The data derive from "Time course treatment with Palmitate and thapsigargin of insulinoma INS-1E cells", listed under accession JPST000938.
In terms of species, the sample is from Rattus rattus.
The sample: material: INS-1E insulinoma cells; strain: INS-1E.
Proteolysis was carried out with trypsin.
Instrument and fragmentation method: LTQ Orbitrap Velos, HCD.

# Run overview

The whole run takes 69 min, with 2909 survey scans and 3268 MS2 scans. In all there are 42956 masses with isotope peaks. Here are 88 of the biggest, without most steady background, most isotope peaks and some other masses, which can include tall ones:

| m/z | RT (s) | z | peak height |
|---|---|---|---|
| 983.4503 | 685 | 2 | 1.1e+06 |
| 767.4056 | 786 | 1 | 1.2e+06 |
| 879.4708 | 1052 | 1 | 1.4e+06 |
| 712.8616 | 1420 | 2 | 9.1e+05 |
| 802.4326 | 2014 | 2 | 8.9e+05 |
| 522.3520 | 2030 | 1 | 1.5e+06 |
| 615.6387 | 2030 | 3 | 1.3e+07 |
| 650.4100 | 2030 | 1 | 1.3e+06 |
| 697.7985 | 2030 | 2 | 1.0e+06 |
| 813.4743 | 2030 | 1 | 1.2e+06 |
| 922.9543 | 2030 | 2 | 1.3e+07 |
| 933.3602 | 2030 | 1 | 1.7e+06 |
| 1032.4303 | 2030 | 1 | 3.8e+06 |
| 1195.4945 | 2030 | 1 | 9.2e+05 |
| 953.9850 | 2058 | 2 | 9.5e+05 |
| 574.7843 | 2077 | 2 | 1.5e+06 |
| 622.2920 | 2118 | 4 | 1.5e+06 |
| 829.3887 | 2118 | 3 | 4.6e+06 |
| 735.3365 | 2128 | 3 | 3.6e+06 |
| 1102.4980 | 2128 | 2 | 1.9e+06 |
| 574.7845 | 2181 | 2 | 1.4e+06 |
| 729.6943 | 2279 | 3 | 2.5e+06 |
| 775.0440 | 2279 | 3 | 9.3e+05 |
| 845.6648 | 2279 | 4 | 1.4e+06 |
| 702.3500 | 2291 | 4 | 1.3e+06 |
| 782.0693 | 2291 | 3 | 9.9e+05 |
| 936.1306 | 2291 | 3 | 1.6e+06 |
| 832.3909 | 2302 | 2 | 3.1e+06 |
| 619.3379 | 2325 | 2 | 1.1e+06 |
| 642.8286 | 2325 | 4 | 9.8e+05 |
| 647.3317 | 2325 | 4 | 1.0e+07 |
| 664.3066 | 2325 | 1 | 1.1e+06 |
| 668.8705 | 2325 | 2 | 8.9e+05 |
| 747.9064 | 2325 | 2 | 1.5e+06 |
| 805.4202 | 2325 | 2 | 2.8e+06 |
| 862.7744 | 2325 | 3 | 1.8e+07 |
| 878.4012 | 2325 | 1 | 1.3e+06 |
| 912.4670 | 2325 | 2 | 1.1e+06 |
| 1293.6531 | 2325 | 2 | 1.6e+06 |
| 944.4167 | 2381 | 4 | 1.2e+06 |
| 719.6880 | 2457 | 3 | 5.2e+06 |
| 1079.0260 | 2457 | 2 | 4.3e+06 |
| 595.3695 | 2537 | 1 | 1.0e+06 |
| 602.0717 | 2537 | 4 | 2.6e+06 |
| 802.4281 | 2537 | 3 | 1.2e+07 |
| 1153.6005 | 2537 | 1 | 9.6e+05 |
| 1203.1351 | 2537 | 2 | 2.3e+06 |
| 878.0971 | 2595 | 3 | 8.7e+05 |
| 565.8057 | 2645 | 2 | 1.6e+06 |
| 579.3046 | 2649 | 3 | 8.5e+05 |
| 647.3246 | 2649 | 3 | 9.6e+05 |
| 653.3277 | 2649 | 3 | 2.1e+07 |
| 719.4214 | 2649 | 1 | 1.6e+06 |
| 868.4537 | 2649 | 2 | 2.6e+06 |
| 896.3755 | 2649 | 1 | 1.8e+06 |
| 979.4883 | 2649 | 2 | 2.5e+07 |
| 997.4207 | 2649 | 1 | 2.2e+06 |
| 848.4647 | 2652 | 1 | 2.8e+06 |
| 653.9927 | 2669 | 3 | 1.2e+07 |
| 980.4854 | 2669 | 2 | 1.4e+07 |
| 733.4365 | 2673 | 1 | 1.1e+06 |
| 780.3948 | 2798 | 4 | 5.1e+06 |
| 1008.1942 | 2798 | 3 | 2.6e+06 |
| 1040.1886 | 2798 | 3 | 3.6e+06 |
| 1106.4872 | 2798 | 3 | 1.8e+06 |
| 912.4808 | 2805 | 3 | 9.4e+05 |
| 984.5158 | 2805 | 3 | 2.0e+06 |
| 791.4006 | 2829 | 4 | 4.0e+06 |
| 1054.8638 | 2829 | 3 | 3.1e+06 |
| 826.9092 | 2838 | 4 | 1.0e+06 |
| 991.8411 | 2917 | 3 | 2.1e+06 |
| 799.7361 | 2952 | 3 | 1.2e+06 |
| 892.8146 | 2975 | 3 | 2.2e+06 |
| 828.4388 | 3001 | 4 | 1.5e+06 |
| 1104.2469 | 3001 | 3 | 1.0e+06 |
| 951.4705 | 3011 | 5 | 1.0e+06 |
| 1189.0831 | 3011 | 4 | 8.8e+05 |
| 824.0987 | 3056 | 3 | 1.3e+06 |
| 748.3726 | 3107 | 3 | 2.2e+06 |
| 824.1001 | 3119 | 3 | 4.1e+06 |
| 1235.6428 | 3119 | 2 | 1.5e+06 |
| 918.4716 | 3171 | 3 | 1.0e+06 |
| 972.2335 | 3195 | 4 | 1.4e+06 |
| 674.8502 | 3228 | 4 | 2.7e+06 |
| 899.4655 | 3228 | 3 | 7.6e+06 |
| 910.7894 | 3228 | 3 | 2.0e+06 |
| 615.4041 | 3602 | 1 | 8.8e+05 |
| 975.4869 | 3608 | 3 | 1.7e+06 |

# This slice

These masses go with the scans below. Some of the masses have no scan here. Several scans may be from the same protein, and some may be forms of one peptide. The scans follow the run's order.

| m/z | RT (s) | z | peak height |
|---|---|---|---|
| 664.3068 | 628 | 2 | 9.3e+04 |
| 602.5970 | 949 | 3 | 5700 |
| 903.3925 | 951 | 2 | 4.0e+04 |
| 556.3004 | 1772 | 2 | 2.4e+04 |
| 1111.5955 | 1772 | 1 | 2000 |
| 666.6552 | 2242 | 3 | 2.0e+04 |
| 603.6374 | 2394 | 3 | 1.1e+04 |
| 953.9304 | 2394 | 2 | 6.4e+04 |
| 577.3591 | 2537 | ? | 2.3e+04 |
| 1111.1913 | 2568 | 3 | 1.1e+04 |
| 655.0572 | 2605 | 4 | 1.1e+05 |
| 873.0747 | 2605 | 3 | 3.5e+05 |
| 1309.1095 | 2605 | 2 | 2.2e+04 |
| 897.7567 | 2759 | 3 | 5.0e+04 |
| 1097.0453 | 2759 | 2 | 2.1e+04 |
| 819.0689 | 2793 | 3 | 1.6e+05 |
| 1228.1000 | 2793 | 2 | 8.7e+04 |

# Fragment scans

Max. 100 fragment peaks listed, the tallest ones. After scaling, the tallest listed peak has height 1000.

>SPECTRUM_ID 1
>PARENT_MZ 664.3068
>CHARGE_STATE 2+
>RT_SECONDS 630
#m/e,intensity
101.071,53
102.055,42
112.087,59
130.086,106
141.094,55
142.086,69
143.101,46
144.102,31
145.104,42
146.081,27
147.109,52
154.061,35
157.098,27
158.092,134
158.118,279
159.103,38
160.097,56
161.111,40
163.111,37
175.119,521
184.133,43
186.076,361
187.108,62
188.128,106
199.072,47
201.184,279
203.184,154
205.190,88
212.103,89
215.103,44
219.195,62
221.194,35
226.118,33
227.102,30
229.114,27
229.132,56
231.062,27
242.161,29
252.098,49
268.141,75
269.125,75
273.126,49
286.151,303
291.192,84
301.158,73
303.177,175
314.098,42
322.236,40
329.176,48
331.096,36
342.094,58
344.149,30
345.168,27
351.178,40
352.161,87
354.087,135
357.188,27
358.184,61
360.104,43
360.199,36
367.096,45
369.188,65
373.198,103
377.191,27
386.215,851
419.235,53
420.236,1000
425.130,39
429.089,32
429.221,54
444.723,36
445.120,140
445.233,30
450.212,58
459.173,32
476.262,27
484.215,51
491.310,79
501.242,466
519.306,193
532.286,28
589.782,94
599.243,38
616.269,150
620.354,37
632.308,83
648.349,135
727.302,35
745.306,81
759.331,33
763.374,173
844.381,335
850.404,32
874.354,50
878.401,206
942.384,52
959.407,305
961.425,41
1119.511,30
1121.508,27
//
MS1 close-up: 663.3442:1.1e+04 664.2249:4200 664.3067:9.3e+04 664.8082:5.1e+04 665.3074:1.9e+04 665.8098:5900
Assigned peaks:
y1 +R: 175.119
y2 +Q: 303.177
y3 +M[Oxidation]: 450.212
b1 +[iTRAQ8plex]-D: 420.236
b2 +V: 519.306
b3 +E: 648.349
b4 +D: 763.374
b5 +D: 878.401
y1-NH3: 158.092
y2-NH3: 286.151
y3-CH4SO: 386.215
y4-CH4SO: 501.242
y5-CH4SO: 616.269
y6-CH4SO: 745.306
y7-CH4SO: 844.381
b6-CH4SO: 961.425
a2: 491.310
a3: 620.354
a5: 850.404
precursor-CH4SO(2+): 632.308
int(EDD-H2O): 342.094
int(VED): 344.149
int(EDD): 360.104
int(VEDD): 459.173
Q immonium: 101.071
E immonium: 102.055
R-NH3 immonium: 112.087
Proposed sequence: [iTRAQ8plex]-DVEDDM[Oxidation]QR
Assignment confidence: secure
Protein: N-alpha-acetyltransferase 35, NatC auxiliary subunit (Naa35, Q6DKG0, Rattus norvegicus)

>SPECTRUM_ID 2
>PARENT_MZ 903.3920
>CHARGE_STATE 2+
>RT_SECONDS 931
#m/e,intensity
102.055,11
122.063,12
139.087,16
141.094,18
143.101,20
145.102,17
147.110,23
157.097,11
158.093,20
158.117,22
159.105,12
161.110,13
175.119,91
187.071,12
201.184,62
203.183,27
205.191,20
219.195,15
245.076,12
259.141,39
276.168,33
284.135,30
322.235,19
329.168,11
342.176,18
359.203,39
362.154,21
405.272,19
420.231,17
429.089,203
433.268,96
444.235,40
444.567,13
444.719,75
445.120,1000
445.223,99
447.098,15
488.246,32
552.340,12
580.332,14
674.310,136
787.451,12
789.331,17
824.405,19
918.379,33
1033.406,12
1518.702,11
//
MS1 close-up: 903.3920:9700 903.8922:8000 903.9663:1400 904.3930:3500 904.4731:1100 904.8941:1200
Assigned peaks:
y1 +R: 175.119
y2 +T: 276.168
b1 +[iTRAQ8plex]-Q: 433.268
b2 +F: 580.332
b4 +ED: 824.405
y1-NH3: 158.093
y2-NH3: 259.141
y3-CH4SO: 359.203
y4-CH4SO: 488.246
y6-CH4SO: 674.310
y7-CH4SO: 789.331
y8-CH4SO: 918.379
y9-CH4SO: 1033.406
a1: 405.272
a2: 552.340
E immonium: 102.055
Proposed sequence: [iTRAQ8plex]-QFEDEDGEEM[Oxidation]TR
Assignment confidence: probable
Protein: Apoptotic chromatin condensation inducer 1 (Acin1, A0A8I5Y5F2, Rattus norvegicus)

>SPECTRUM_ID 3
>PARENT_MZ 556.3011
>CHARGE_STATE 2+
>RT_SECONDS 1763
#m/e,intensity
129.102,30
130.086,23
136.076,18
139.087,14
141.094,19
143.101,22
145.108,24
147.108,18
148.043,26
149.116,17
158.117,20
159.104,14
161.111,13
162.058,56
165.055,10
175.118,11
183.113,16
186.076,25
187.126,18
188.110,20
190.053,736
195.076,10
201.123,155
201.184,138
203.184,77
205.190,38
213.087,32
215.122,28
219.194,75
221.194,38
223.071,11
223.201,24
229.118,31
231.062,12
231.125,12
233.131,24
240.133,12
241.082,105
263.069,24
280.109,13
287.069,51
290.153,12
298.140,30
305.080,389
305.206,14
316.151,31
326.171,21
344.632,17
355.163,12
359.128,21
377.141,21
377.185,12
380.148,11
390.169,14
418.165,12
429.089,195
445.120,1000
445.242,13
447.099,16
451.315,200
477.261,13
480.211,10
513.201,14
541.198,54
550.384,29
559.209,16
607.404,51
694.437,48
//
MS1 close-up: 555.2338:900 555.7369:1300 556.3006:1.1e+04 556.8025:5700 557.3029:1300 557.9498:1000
Assigned peaks:
y1 +K[iTRAQ8plex]: 451.315
y2 +V: 550.384
y3 +G: 607.404
y4 +S: 694.437
b1 +[Acetyl]-M[Oxidation]: 190.053
b2 +D: 305.080
b3 +L: 418.165
b2-CH4SO: 241.082
b2-H2O: 287.069
a1: 162.058
a3: 390.169
int(DLS-H2O): 298.140
int(DLS): 316.151
intact tag: 305.206
Proposed sequence: [Acetyl]-M[Oxidation]DLSGVK[iTRAQ8plex]
Assignment confidence: secure
Protein: RNA-binding protein with serine-rich domain 1 (Rnps1, Q6AYK1, Rattus norvegicus)

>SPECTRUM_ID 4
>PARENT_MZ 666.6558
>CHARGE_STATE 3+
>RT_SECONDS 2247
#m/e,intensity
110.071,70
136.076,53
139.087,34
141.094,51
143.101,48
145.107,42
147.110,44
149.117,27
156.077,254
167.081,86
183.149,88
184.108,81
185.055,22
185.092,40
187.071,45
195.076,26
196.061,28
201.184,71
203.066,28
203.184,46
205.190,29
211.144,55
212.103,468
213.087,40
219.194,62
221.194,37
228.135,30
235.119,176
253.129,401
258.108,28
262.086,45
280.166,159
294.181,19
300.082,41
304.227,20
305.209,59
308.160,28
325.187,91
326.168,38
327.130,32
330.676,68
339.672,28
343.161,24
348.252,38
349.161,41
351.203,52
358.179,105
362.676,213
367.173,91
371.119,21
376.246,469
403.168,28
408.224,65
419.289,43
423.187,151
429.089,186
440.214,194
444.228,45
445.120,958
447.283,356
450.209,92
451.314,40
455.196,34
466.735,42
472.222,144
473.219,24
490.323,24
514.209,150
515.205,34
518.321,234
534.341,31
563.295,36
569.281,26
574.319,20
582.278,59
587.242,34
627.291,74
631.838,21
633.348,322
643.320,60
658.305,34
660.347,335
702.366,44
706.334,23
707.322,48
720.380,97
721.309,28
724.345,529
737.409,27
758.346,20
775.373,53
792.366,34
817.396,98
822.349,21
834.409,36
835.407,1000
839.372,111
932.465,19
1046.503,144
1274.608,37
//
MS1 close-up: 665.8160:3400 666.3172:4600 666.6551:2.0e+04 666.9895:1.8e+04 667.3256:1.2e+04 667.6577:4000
Assigned peaks:
y1 +H: 156.077
y2 +P: 253.129
y3 +N: 367.173
y4 +M[Oxidation]: 514.209
y5 +L: 627.291
y6 +P: 724.345
y6(2+): 362.676
y7 +D: 839.372
y10(2+) +PNL: 582.278
b1 +[iTRAQ8plex]-A: 376.246
b2 +A: 447.283
b3 +A: 518.321
b4 +D: 633.348
b5 +S: 720.380
b6 +D: 835.407
b7 +P: 932.465
b8 +N: 1046.503
b10 +LD: 1274.608
y2-H2O: 235.119
y3-H2O: 349.161
y4-CH4SO: 450.209
y5-CH4SO: 563.295
y6-CH4SO: 660.347
y6-NH3: 707.322
y6-CH4SO(2+): 330.676
y7-CH4SO: 775.373
y7-NH3: 822.349
b5-H2O: 702.366
b6-H2O: 817.396
a1: 348.252
a2: 419.289
a3: 490.323
int(PL-CO): 183.149
int(PN-CO): 184.108
int(DS-H2O): 185.055
int(DP-CO): 185.092
int(AD): 187.071
int(DS): 203.066
int(PL): 211.144
int(PN): 212.103
int(DP): 213.087
int(NL): 228.135
int(AAD): 258.108
int(M[Oxidation]N): 262.086
int(PNL): 325.187
int(LDP): 326.168
int(DPN): 327.130
int(NLD): 343.161
int(PLM[Oxidation]): 358.179
int(DPNL): 440.214
int(PLM[Oxidation]N): 472.222
int(PLM[Oxidation]NP): 569.281
H immonium: 110.071
intact tag: 305.209
int(PLM[Oxidation]N) 13C: 473.219
y4 13C: 515.205
Proposed sequence: [iTRAQ8plex]-AAADSDPNLDPLM[Oxidation]NPH
Assignment confidence: secure
Protein: Zinc finger protein-like 1 (Zfpl1, A6HZD4, Rattus norvegicus)

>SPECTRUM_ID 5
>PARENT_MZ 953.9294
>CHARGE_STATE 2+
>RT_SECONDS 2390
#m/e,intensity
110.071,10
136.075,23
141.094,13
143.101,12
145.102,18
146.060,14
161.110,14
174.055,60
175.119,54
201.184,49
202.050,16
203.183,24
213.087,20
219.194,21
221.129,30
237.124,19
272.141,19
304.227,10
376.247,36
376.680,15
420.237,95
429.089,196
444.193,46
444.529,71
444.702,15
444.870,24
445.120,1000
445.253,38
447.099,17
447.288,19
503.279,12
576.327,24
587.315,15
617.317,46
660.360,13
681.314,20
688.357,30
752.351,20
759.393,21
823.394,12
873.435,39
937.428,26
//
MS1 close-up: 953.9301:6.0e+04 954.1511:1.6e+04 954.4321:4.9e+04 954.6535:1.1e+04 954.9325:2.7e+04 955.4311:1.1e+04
Assigned peaks:
y1 +R: 175.119
y7: 937.428
b1 +[Acetyl]-M: 174.055
b5: 587.315
b6 +T: 688.357
b7 +A: 759.393
b9 +GG: 873.435
b15(2+): 823.394
a1: 146.060
a6: 660.360
Proposed sequence: [Acetyl]-MTVGRTAGGPEC[Carbamidomethyl]AEWSR
Assignment confidence: probable
Protein: RCG20883 (Fam161b, A6JDV3, Rattus norvegicus)

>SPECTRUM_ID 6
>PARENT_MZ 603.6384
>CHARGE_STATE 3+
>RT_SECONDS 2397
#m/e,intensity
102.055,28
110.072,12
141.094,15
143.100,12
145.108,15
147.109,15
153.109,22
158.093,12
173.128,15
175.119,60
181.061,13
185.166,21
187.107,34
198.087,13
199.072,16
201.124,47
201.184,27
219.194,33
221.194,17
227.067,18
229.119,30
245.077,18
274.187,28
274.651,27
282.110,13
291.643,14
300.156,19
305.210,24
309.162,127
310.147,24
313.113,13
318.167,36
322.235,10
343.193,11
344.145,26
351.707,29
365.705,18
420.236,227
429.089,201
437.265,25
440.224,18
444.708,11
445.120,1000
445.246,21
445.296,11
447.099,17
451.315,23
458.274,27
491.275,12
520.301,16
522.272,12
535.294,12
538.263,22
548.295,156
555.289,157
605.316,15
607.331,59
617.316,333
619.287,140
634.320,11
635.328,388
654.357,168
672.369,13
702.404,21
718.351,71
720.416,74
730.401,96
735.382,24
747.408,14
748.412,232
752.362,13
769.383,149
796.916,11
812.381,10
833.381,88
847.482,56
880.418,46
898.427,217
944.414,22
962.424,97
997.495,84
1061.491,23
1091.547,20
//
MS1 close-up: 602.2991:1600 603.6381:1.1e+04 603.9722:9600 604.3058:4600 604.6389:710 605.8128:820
Assigned peaks:
y1 +R: 175.119
y2 +V: 274.187
y4 +TM[Oxidation]: 522.272
y5 +D[Dehydrated]: 619.287
y5(2+): 310.147
y6 +V: 718.351
y7 +D: 833.381
y8 +E: 962.424
y9 +V: 1061.491
b1 +[iTRAQ8plex]-D: 420.236
b2 +Q: 548.295
b3 +S: 635.328
b4 +L: 748.412
b5 +V: 847.482
b7 +ED: 1091.547
y1-NH3: 158.093
y4-CH4SO: 458.274
y5-CH4SO: 555.289
y6-CH4SO: 654.357
y7-CH4SO: 769.383
y8-CH4SO: 898.427
y8-H2O: 944.414
y9-CH4SO: 997.495
b3-H2O: 617.316
b4-H2O: 730.401
a2: 520.301
a3: 607.331
a4: 720.416
int(SL-CO): 173.128
int(D[Dehydrated]T-H2O): 181.061
int(D[Dehydrated]T): 199.072
int(SL): 201.124
int(ED-H2O): 227.067
int(VE): 229.119
int(ED): 245.077
int(VED): 344.145
E immonium: 102.055
intact tag: 305.210
Proposed sequence: [iTRAQ8plex]-DQSLVEDVD[Dehydrated]TM[Oxidation]VR
Assignment confidence: probable
Could also be: [iTRAQ8plex]-DQSLVEDVDT[Dehydrated]M[Oxidation]VR (outside chance)
Protein: Putative phospholipase B-like 2 (Plbd2, Q4QQW8, Rattus norvegicus)

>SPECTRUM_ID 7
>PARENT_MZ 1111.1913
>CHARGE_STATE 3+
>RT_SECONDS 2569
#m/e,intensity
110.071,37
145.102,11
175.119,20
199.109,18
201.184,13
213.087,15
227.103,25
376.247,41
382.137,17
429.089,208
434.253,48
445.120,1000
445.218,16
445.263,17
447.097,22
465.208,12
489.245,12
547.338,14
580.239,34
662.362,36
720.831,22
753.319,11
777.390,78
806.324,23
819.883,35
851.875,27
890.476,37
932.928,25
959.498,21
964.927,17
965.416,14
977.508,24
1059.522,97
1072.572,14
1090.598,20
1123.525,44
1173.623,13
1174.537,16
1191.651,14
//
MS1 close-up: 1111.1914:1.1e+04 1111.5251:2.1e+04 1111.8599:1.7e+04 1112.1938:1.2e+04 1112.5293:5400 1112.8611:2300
Assigned peaks:
y1 +R: 175.119
y4 +ANE: 489.245
y9: 1123.525
y14(2+): 851.875
y16(2+) +PE: 964.927
b1 +[iTRAQ8plex]-E: 434.253
b2 +L: 547.338
b3 +D: 662.362
b4 +D: 777.390
b5 +I: 890.476
b6 +S: 977.508
b7 +L: 1090.598
b8 +T: 1191.651
y9-CH4SO: 1059.522
y10-CH4SO: 1174.537
y14-CH4SO(2+): 819.883
y16-CH4SO(2+): 932.928
b6-H2O: 959.498
b7-H2O: 1072.572
b8-H2O: 1173.623
int(HED): 382.137
int(EPTH): 465.208
int(PTHED): 580.239
H immonium: 110.071
y16(2+) 13C: 965.416
Proposed sequence: [iTRAQ8plex]-ELDDISLTPDPEPTHEDPNYLM[Oxidation]ANER
Assignment confidence: secure
Protein: Protein RUFY3 (Rufy3, Q5FVJ0, Rattus norvegicus)

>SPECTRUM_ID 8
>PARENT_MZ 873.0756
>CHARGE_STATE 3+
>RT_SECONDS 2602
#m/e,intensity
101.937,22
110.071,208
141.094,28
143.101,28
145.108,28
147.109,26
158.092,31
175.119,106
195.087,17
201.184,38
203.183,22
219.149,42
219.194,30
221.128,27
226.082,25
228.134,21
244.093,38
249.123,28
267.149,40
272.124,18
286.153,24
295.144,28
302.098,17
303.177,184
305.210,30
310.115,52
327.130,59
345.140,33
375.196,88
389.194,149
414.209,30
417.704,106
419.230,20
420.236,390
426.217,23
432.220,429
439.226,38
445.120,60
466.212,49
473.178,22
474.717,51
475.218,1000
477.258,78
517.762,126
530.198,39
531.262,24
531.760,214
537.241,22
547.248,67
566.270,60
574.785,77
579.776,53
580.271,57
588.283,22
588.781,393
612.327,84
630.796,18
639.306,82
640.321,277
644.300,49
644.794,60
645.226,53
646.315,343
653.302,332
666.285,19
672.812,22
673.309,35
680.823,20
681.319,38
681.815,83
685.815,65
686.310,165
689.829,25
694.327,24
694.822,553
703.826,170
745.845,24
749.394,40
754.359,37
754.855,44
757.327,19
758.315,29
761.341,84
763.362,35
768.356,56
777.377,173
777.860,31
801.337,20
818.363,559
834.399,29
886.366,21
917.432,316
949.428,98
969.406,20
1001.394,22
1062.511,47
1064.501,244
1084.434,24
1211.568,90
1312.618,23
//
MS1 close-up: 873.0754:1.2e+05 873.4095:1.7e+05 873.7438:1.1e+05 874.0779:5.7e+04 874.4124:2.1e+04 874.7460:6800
Assigned peaks:
y1 +R: 175.119
y3 +GA: 303.177
y4 +E: 432.220
y5 +D: 547.248
y6 +V: 646.315
y7 +D: 761.341
y8 +G: 818.363
y9 +V: 917.432
y10 +F: 1064.501
y11 +F: 1211.568
y12 +T: 1312.618
b1 +[iTRAQ8plex]-N[Deamidated]: 420.236
b2 +G: 477.258
b3 +Y: 640.321
b4 +H: 777.377
b4(2+): 389.194
b5 +G: 834.399
b5(2+): 417.704
b6 +D: 949.428
b6(2+): 475.218
b7 +L: 1062.511
b7(2+): 531.760
b8(2+) +N: 588.781
b9(2+) +E: 653.302
b10(2+) +T: 703.826
y1-NH3: 158.092
y3-NH3: 286.153
y4-H2O: 414.209
y8-NH3: 801.337
b6-H2O(2+): 466.212
b8-H2O(2+): 579.776
b8-NH3(2+): 580.271
b9-H2O(2+): 644.300
b9-NH3(2+): 644.794
b10-H2O(2+): 694.822
b11-H2O(2+): 768.356
a3: 612.327
a4: 749.394
int(HG): 195.087
int(TF-CO): 221.128
int(NE-H2O): 226.082
int(LN): 228.134
int(NE): 244.093
int(TF): 249.123
int(FF-CO): 267.149
int(VGD): 272.124
int(FF): 295.144
int(DEG): 302.098
int(HGD): 310.115
int(NET-H2O): 327.130
int(NET): 345.140
int(YHGD): 473.178
H immonium: 110.071
intact tag: 305.210
Proposed sequence: [iTRAQ8plex]-N[Deamidated]GYHGDLNETFFVGDVDEGAR
Assignment confidence: secure
Protein: Methionine aminopeptidase (Metap1, D3ZE72, Rattus norvegicus)

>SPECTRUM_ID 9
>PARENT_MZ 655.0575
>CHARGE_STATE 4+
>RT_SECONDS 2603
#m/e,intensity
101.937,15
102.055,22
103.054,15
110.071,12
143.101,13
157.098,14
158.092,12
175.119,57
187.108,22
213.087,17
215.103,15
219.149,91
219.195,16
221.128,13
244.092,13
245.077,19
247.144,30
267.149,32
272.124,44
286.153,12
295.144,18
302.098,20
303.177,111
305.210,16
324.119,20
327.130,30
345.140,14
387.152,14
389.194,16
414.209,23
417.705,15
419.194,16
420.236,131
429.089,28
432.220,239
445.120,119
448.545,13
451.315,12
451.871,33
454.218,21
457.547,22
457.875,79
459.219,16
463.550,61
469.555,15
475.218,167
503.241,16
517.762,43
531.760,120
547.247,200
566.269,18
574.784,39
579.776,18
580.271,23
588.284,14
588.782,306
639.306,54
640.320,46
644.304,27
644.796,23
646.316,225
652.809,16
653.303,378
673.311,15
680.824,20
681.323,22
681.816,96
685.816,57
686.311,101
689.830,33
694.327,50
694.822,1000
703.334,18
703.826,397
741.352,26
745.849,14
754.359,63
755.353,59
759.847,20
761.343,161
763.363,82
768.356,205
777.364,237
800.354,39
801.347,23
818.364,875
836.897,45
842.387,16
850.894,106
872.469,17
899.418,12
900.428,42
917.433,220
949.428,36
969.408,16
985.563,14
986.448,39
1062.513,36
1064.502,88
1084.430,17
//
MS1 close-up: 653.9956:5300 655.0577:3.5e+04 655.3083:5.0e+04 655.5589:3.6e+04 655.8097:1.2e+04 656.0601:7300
The same neutral mass as scan 8, in a different charge state and at about the same time. Recurring here: that scan's y3, y4, y5, y6, y7, y8, y9 and y10.
Assigned peaks:
y1 +R: 175.119
y3 +GA: 303.177
y4 +E: 432.220
y5 +D: 547.247
y6 +V: 646.316
y7 +D: 761.343
y8 +G: 818.364
y9 +V: 917.433
y9(2+): 459.219
y10 +F: 1064.502
b1 +[iTRAQ8plex]-N[Deamidated]: 420.236
b3 +GY: 640.320
b4(2+) +H: 389.194
b5(2+) +G: 417.705
b6 +D: 949.428
b6(2+): 475.218
b7 +L: 1062.513
b7(2+): 531.760
b8(2+) +N: 588.782
b9(2+) +E: 653.303
b10(2+) +T: 703.826
b12(2+) +FF: 850.894
b13(2+) +V: 900.428
b15(2+) +GD: 986.448
y1-NH3: 158.092
y3-NH3: 286.153
y4-H2O: 414.209
y8-H2O: 800.354
y9-H2O: 899.418
b8-H2O(2+): 579.776
b8-NH3(2+): 580.271
b9-H2O(2+): 644.304
b9-NH3(2+): 644.796
b10-H2O(2+): 694.822
b11-H2O(2+): 768.356
b12-NH3(2+): 842.387
int(VG): 157.098
int(DV-CO): 187.108
int(DV): 215.103
int(FV-CO): 219.149
int(NE): 244.092
int(DE): 245.077
int(FV): 247.144
int(FF-CO): 267.149
int(VGD): 272.124
int(FF): 295.144
int(DEG): 302.098
int(NET-H2O): 327.130
int(NET): 345.140
int(GDVD): 387.152
int(FVGD): 419.194
E immonium: 102.055
H immonium: 110.071
intact tag: 305.210
y8-H2O 13C: 801.347
Proposed sequence: [iTRAQ8plex]-N[Deamidated]GYHGDLNETFFVGDVDEGAR
Assignment confidence: secure
Protein: Methionine aminopeptidase (Metap1, D3ZE72, Rattus norvegicus)

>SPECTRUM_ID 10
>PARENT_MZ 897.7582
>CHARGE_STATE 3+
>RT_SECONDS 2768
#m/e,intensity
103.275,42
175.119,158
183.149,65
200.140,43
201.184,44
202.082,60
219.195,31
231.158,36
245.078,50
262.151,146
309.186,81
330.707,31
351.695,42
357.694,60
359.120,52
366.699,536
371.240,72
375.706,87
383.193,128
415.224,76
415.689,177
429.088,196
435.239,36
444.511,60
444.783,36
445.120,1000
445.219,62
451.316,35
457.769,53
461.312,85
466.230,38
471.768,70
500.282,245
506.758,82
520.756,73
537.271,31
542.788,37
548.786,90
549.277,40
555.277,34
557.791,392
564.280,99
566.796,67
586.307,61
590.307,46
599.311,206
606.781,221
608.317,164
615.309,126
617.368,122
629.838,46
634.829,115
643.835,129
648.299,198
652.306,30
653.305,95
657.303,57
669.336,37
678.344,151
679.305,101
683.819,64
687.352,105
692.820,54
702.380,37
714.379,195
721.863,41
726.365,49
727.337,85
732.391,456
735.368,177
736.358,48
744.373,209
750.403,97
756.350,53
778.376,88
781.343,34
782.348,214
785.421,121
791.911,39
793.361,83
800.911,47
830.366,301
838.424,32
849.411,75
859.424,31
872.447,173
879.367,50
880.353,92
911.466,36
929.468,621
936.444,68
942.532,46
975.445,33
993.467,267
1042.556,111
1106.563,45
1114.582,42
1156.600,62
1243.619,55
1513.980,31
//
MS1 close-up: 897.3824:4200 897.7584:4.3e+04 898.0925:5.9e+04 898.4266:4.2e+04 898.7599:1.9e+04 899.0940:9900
Assigned peaks:
y1 +R: 175.119
y3 +LM[Oxidation]: 435.239
y4 +E: 564.280
y5 +D: 679.305
y6 +V: 778.376
y7 +A: 849.411
y8 +S: 936.444
y9 +G: 993.467
y10 +L: 1106.563
b1 +[iTRAQ8plex]-R: 461.312
b1(2+): 231.158
b4 +SS[Phospho]D: 830.366
b4(2+): 415.689
b6(2+) +PL: 520.756
b8(2+) +GD: 606.781
b9(2+) +T: 657.303
b10(2+) +A: 692.820
b12(2+) +SN: 793.361
y3-CH4SO: 371.240
y5-CH4SO: 615.309
y6-CH4SO: 714.379
y7-CH4SO: 785.421
y8-CH4SO: 872.447
y9-CH4SO: 929.468
y9-H2O: 975.445
y10-CH4SO: 1042.556
y11-CH4SO: 1156.600
y12-CH4SO: 1243.619
b3-H3PO4: 617.368
b3-H3PO4(2+): 309.186
b4-H3PO4: 732.391
b4-H3PO4(2+): 366.699
b5-H3PO4(2+): 415.224
b6-H3PO4: 942.532
b6-H3PO4(2+): 471.768
b7-H3PO4(2+): 500.282
b8-H3PO4: 1114.582
b8-H3PO4(2+): 557.791
b9-H3PO4(2+): 608.317
b9-H2O(2+): 648.299
b10-H3PO4(2+): 643.835
b10-H2O(2+): 683.819
b11-H2O(2+): 727.337
b12-H3PO4(2+): 744.373
b13-H3PO4(2+): 800.911
a3: 687.352
int(SN): 202.082
int(DE): 245.078
int(DPLG): 383.193
int(PLGDTA): 555.277
Proposed sequence: [iTRAQ8plex]-RSS[Phospho]DPLGDTASNLGSAVDELM[Oxidation]R
Assignment confidence: uncertain
Could also be: [iTRAQ8plex]-RS[Phospho]SDPLGDTASNLGSAVDELM[Oxidation]R (uncertain)
Protein: E3 ubiquitin-protein ligase HUWE1 (Huwe1, P51593, Rattus norvegicus)

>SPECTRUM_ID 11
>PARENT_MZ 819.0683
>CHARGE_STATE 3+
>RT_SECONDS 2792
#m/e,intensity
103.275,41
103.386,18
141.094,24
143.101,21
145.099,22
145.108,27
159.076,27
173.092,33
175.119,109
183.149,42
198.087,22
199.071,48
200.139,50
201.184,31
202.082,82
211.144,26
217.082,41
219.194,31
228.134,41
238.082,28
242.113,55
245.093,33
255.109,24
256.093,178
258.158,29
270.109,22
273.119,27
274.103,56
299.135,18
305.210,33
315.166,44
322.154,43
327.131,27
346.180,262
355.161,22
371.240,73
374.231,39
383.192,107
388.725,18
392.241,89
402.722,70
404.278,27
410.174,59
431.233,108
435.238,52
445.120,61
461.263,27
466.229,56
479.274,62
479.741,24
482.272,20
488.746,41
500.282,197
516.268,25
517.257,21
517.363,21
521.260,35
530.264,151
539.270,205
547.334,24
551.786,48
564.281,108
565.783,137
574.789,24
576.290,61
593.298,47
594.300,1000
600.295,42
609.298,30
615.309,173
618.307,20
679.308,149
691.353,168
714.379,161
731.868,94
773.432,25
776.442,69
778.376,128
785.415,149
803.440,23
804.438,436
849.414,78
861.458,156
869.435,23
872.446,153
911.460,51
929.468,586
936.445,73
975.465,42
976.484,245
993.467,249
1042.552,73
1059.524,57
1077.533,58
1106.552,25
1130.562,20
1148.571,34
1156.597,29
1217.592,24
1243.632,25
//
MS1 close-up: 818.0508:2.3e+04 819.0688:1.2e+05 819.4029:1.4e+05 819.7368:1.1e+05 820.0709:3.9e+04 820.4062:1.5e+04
Assigned peaks:
y1 +R: 175.119
y2 +M[Oxidation]: 322.154
y3 +L: 435.238
y4 +E: 564.281
y5 +D: 679.308
y6 +V: 778.376
y7 +A: 849.414
y8 +S: 936.445
y9 +G: 993.467
y10 +L: 1106.552
b1 +[iTRAQ8plex]-S: 392.241
b2 +S: 479.274
b3 +D: 594.300
b4 +P: 691.353
b5 +L: 804.438
b6 +G: 861.458
b7 +D: 976.484
b8 +T: 1077.533
b9 +A: 1148.571
y2-CH4SO: 258.158
y3-CH4SO: 371.240
y4-CH4SO: 500.282
y5-CH4SO: 615.309
y6-CH4SO: 714.379
y7-CH4SO: 785.415
y8-CH4SO: 872.446
y9-CH4SO: 929.468
y9-H2O: 975.465
y10-CH4SO: 1042.552
y11-CH4SO: 1156.597
y12-CH4SO: 1243.632
b2-H2O: 461.263
b3-H2O: 576.290
b8-H2O: 1059.524
b9-H2O: 1130.562
b10-H2O: 1217.592
a5: 776.442
int(TA-CO): 145.099
int(AS): 159.076
int(TA): 173.092
int(PL-CO): 183.149
int(DT-H2O): 199.071
int(NL-CO): 200.139
int(SN): 202.082
int(PL): 211.144
int(DT): 217.082
int(NL): 228.134
int(ASN-H2O): 255.109
int(GDT-H2O): 256.093
int(ASN): 273.119
int(GDT): 274.103
int(SNL): 315.166
int(DPLG): 383.192
intact tag: 305.210
Proposed sequence: [iTRAQ8plex]-SSDPLGDTASNLGSAVDELM[Oxidation]R
Assignment confidence: secure
Protein: E3 ubiquitin-protein ligase HUWE1 (Huwe1, P51593, Rattus norvegicus)

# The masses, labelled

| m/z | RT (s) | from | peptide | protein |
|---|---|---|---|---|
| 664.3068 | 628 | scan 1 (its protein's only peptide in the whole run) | [iTRAQ8plex]-DVEDDM[Oxidation]QR | Naa35 (rests on one peptide) |
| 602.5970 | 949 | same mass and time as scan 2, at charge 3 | [iTRAQ8plex]-QFEDEDGEEM[Oxidation]TR | Acin1 |
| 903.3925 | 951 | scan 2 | [iTRAQ8plex]-QFEDEDGEEM[Oxidation]TR | Acin1 |
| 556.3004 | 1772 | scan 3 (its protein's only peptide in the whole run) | [Acetyl]-M[Oxidation]DLSGVK[iTRAQ8plex] | Rnps1 (rests on one peptide) |
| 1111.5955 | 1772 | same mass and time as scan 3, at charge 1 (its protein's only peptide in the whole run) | [Acetyl]-M[Oxidation]DLSGVK[iTRAQ8plex] | Rnps1 (rests on one peptide) |
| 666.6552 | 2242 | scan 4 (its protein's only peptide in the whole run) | [iTRAQ8plex]-AAADSDPNLDPLM[Oxidation]NPH | Zfpl1 (rests on one peptide) |
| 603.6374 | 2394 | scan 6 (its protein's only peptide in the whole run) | [iTRAQ8plex]-DQSLVEDVD[Dehydrated]TM[Oxidation]VR (site uncertain) | Plbd2 (rests on one peptide) |
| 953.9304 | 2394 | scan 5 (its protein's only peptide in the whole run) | [Acetyl]-MTVGRTAGGPEC[Carbamidomethyl]AEWSR | Fam161b (rests on one peptide) |
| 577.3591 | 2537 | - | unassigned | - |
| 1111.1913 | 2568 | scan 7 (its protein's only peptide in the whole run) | [iTRAQ8plex]-ELDDISLTPDPEPTHEDPNYLM[Oxidation]ANER | Rufy3 (rests on one peptide) |
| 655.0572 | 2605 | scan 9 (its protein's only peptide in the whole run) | [iTRAQ8plex]-N[Deamidated]GYHGDLNETFFVGDVDEGAR | Metap1 (rests on one peptide) |
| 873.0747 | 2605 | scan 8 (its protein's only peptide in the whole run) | [iTRAQ8plex]-N[Deamidated]GYHGDLNETFFVGDVDEGAR | Metap1 (rests on one peptide) |
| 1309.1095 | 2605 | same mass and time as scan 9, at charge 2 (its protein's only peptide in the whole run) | [iTRAQ8plex]-N[Deamidated]GYHGDLNETFFVGDVDEGAR | Metap1 (rests on one peptide) |
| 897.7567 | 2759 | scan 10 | [iTRAQ8plex]-RSS[Phospho]DPLGDTASNLGSAVDELM[Oxidation]R (site uncertain) | Huwe1 |
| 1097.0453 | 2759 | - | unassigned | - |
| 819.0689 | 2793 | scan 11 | [iTRAQ8plex]-SSDPLGDTASNLGSAVDELM[Oxidation]R | Huwe1 |
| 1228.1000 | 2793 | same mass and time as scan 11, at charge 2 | [iTRAQ8plex]-SSDPLGDTASNLGSAVDELM[Oxidation]R | Huwe1 |

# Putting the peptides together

- Scans 10 and 11: 2 peptides of E3 ubiquitin-protein ligase HUWE1 (Huwe1, P51593, Rattus norvegicus). These scans cover residues 723-744 of its 4454 residues.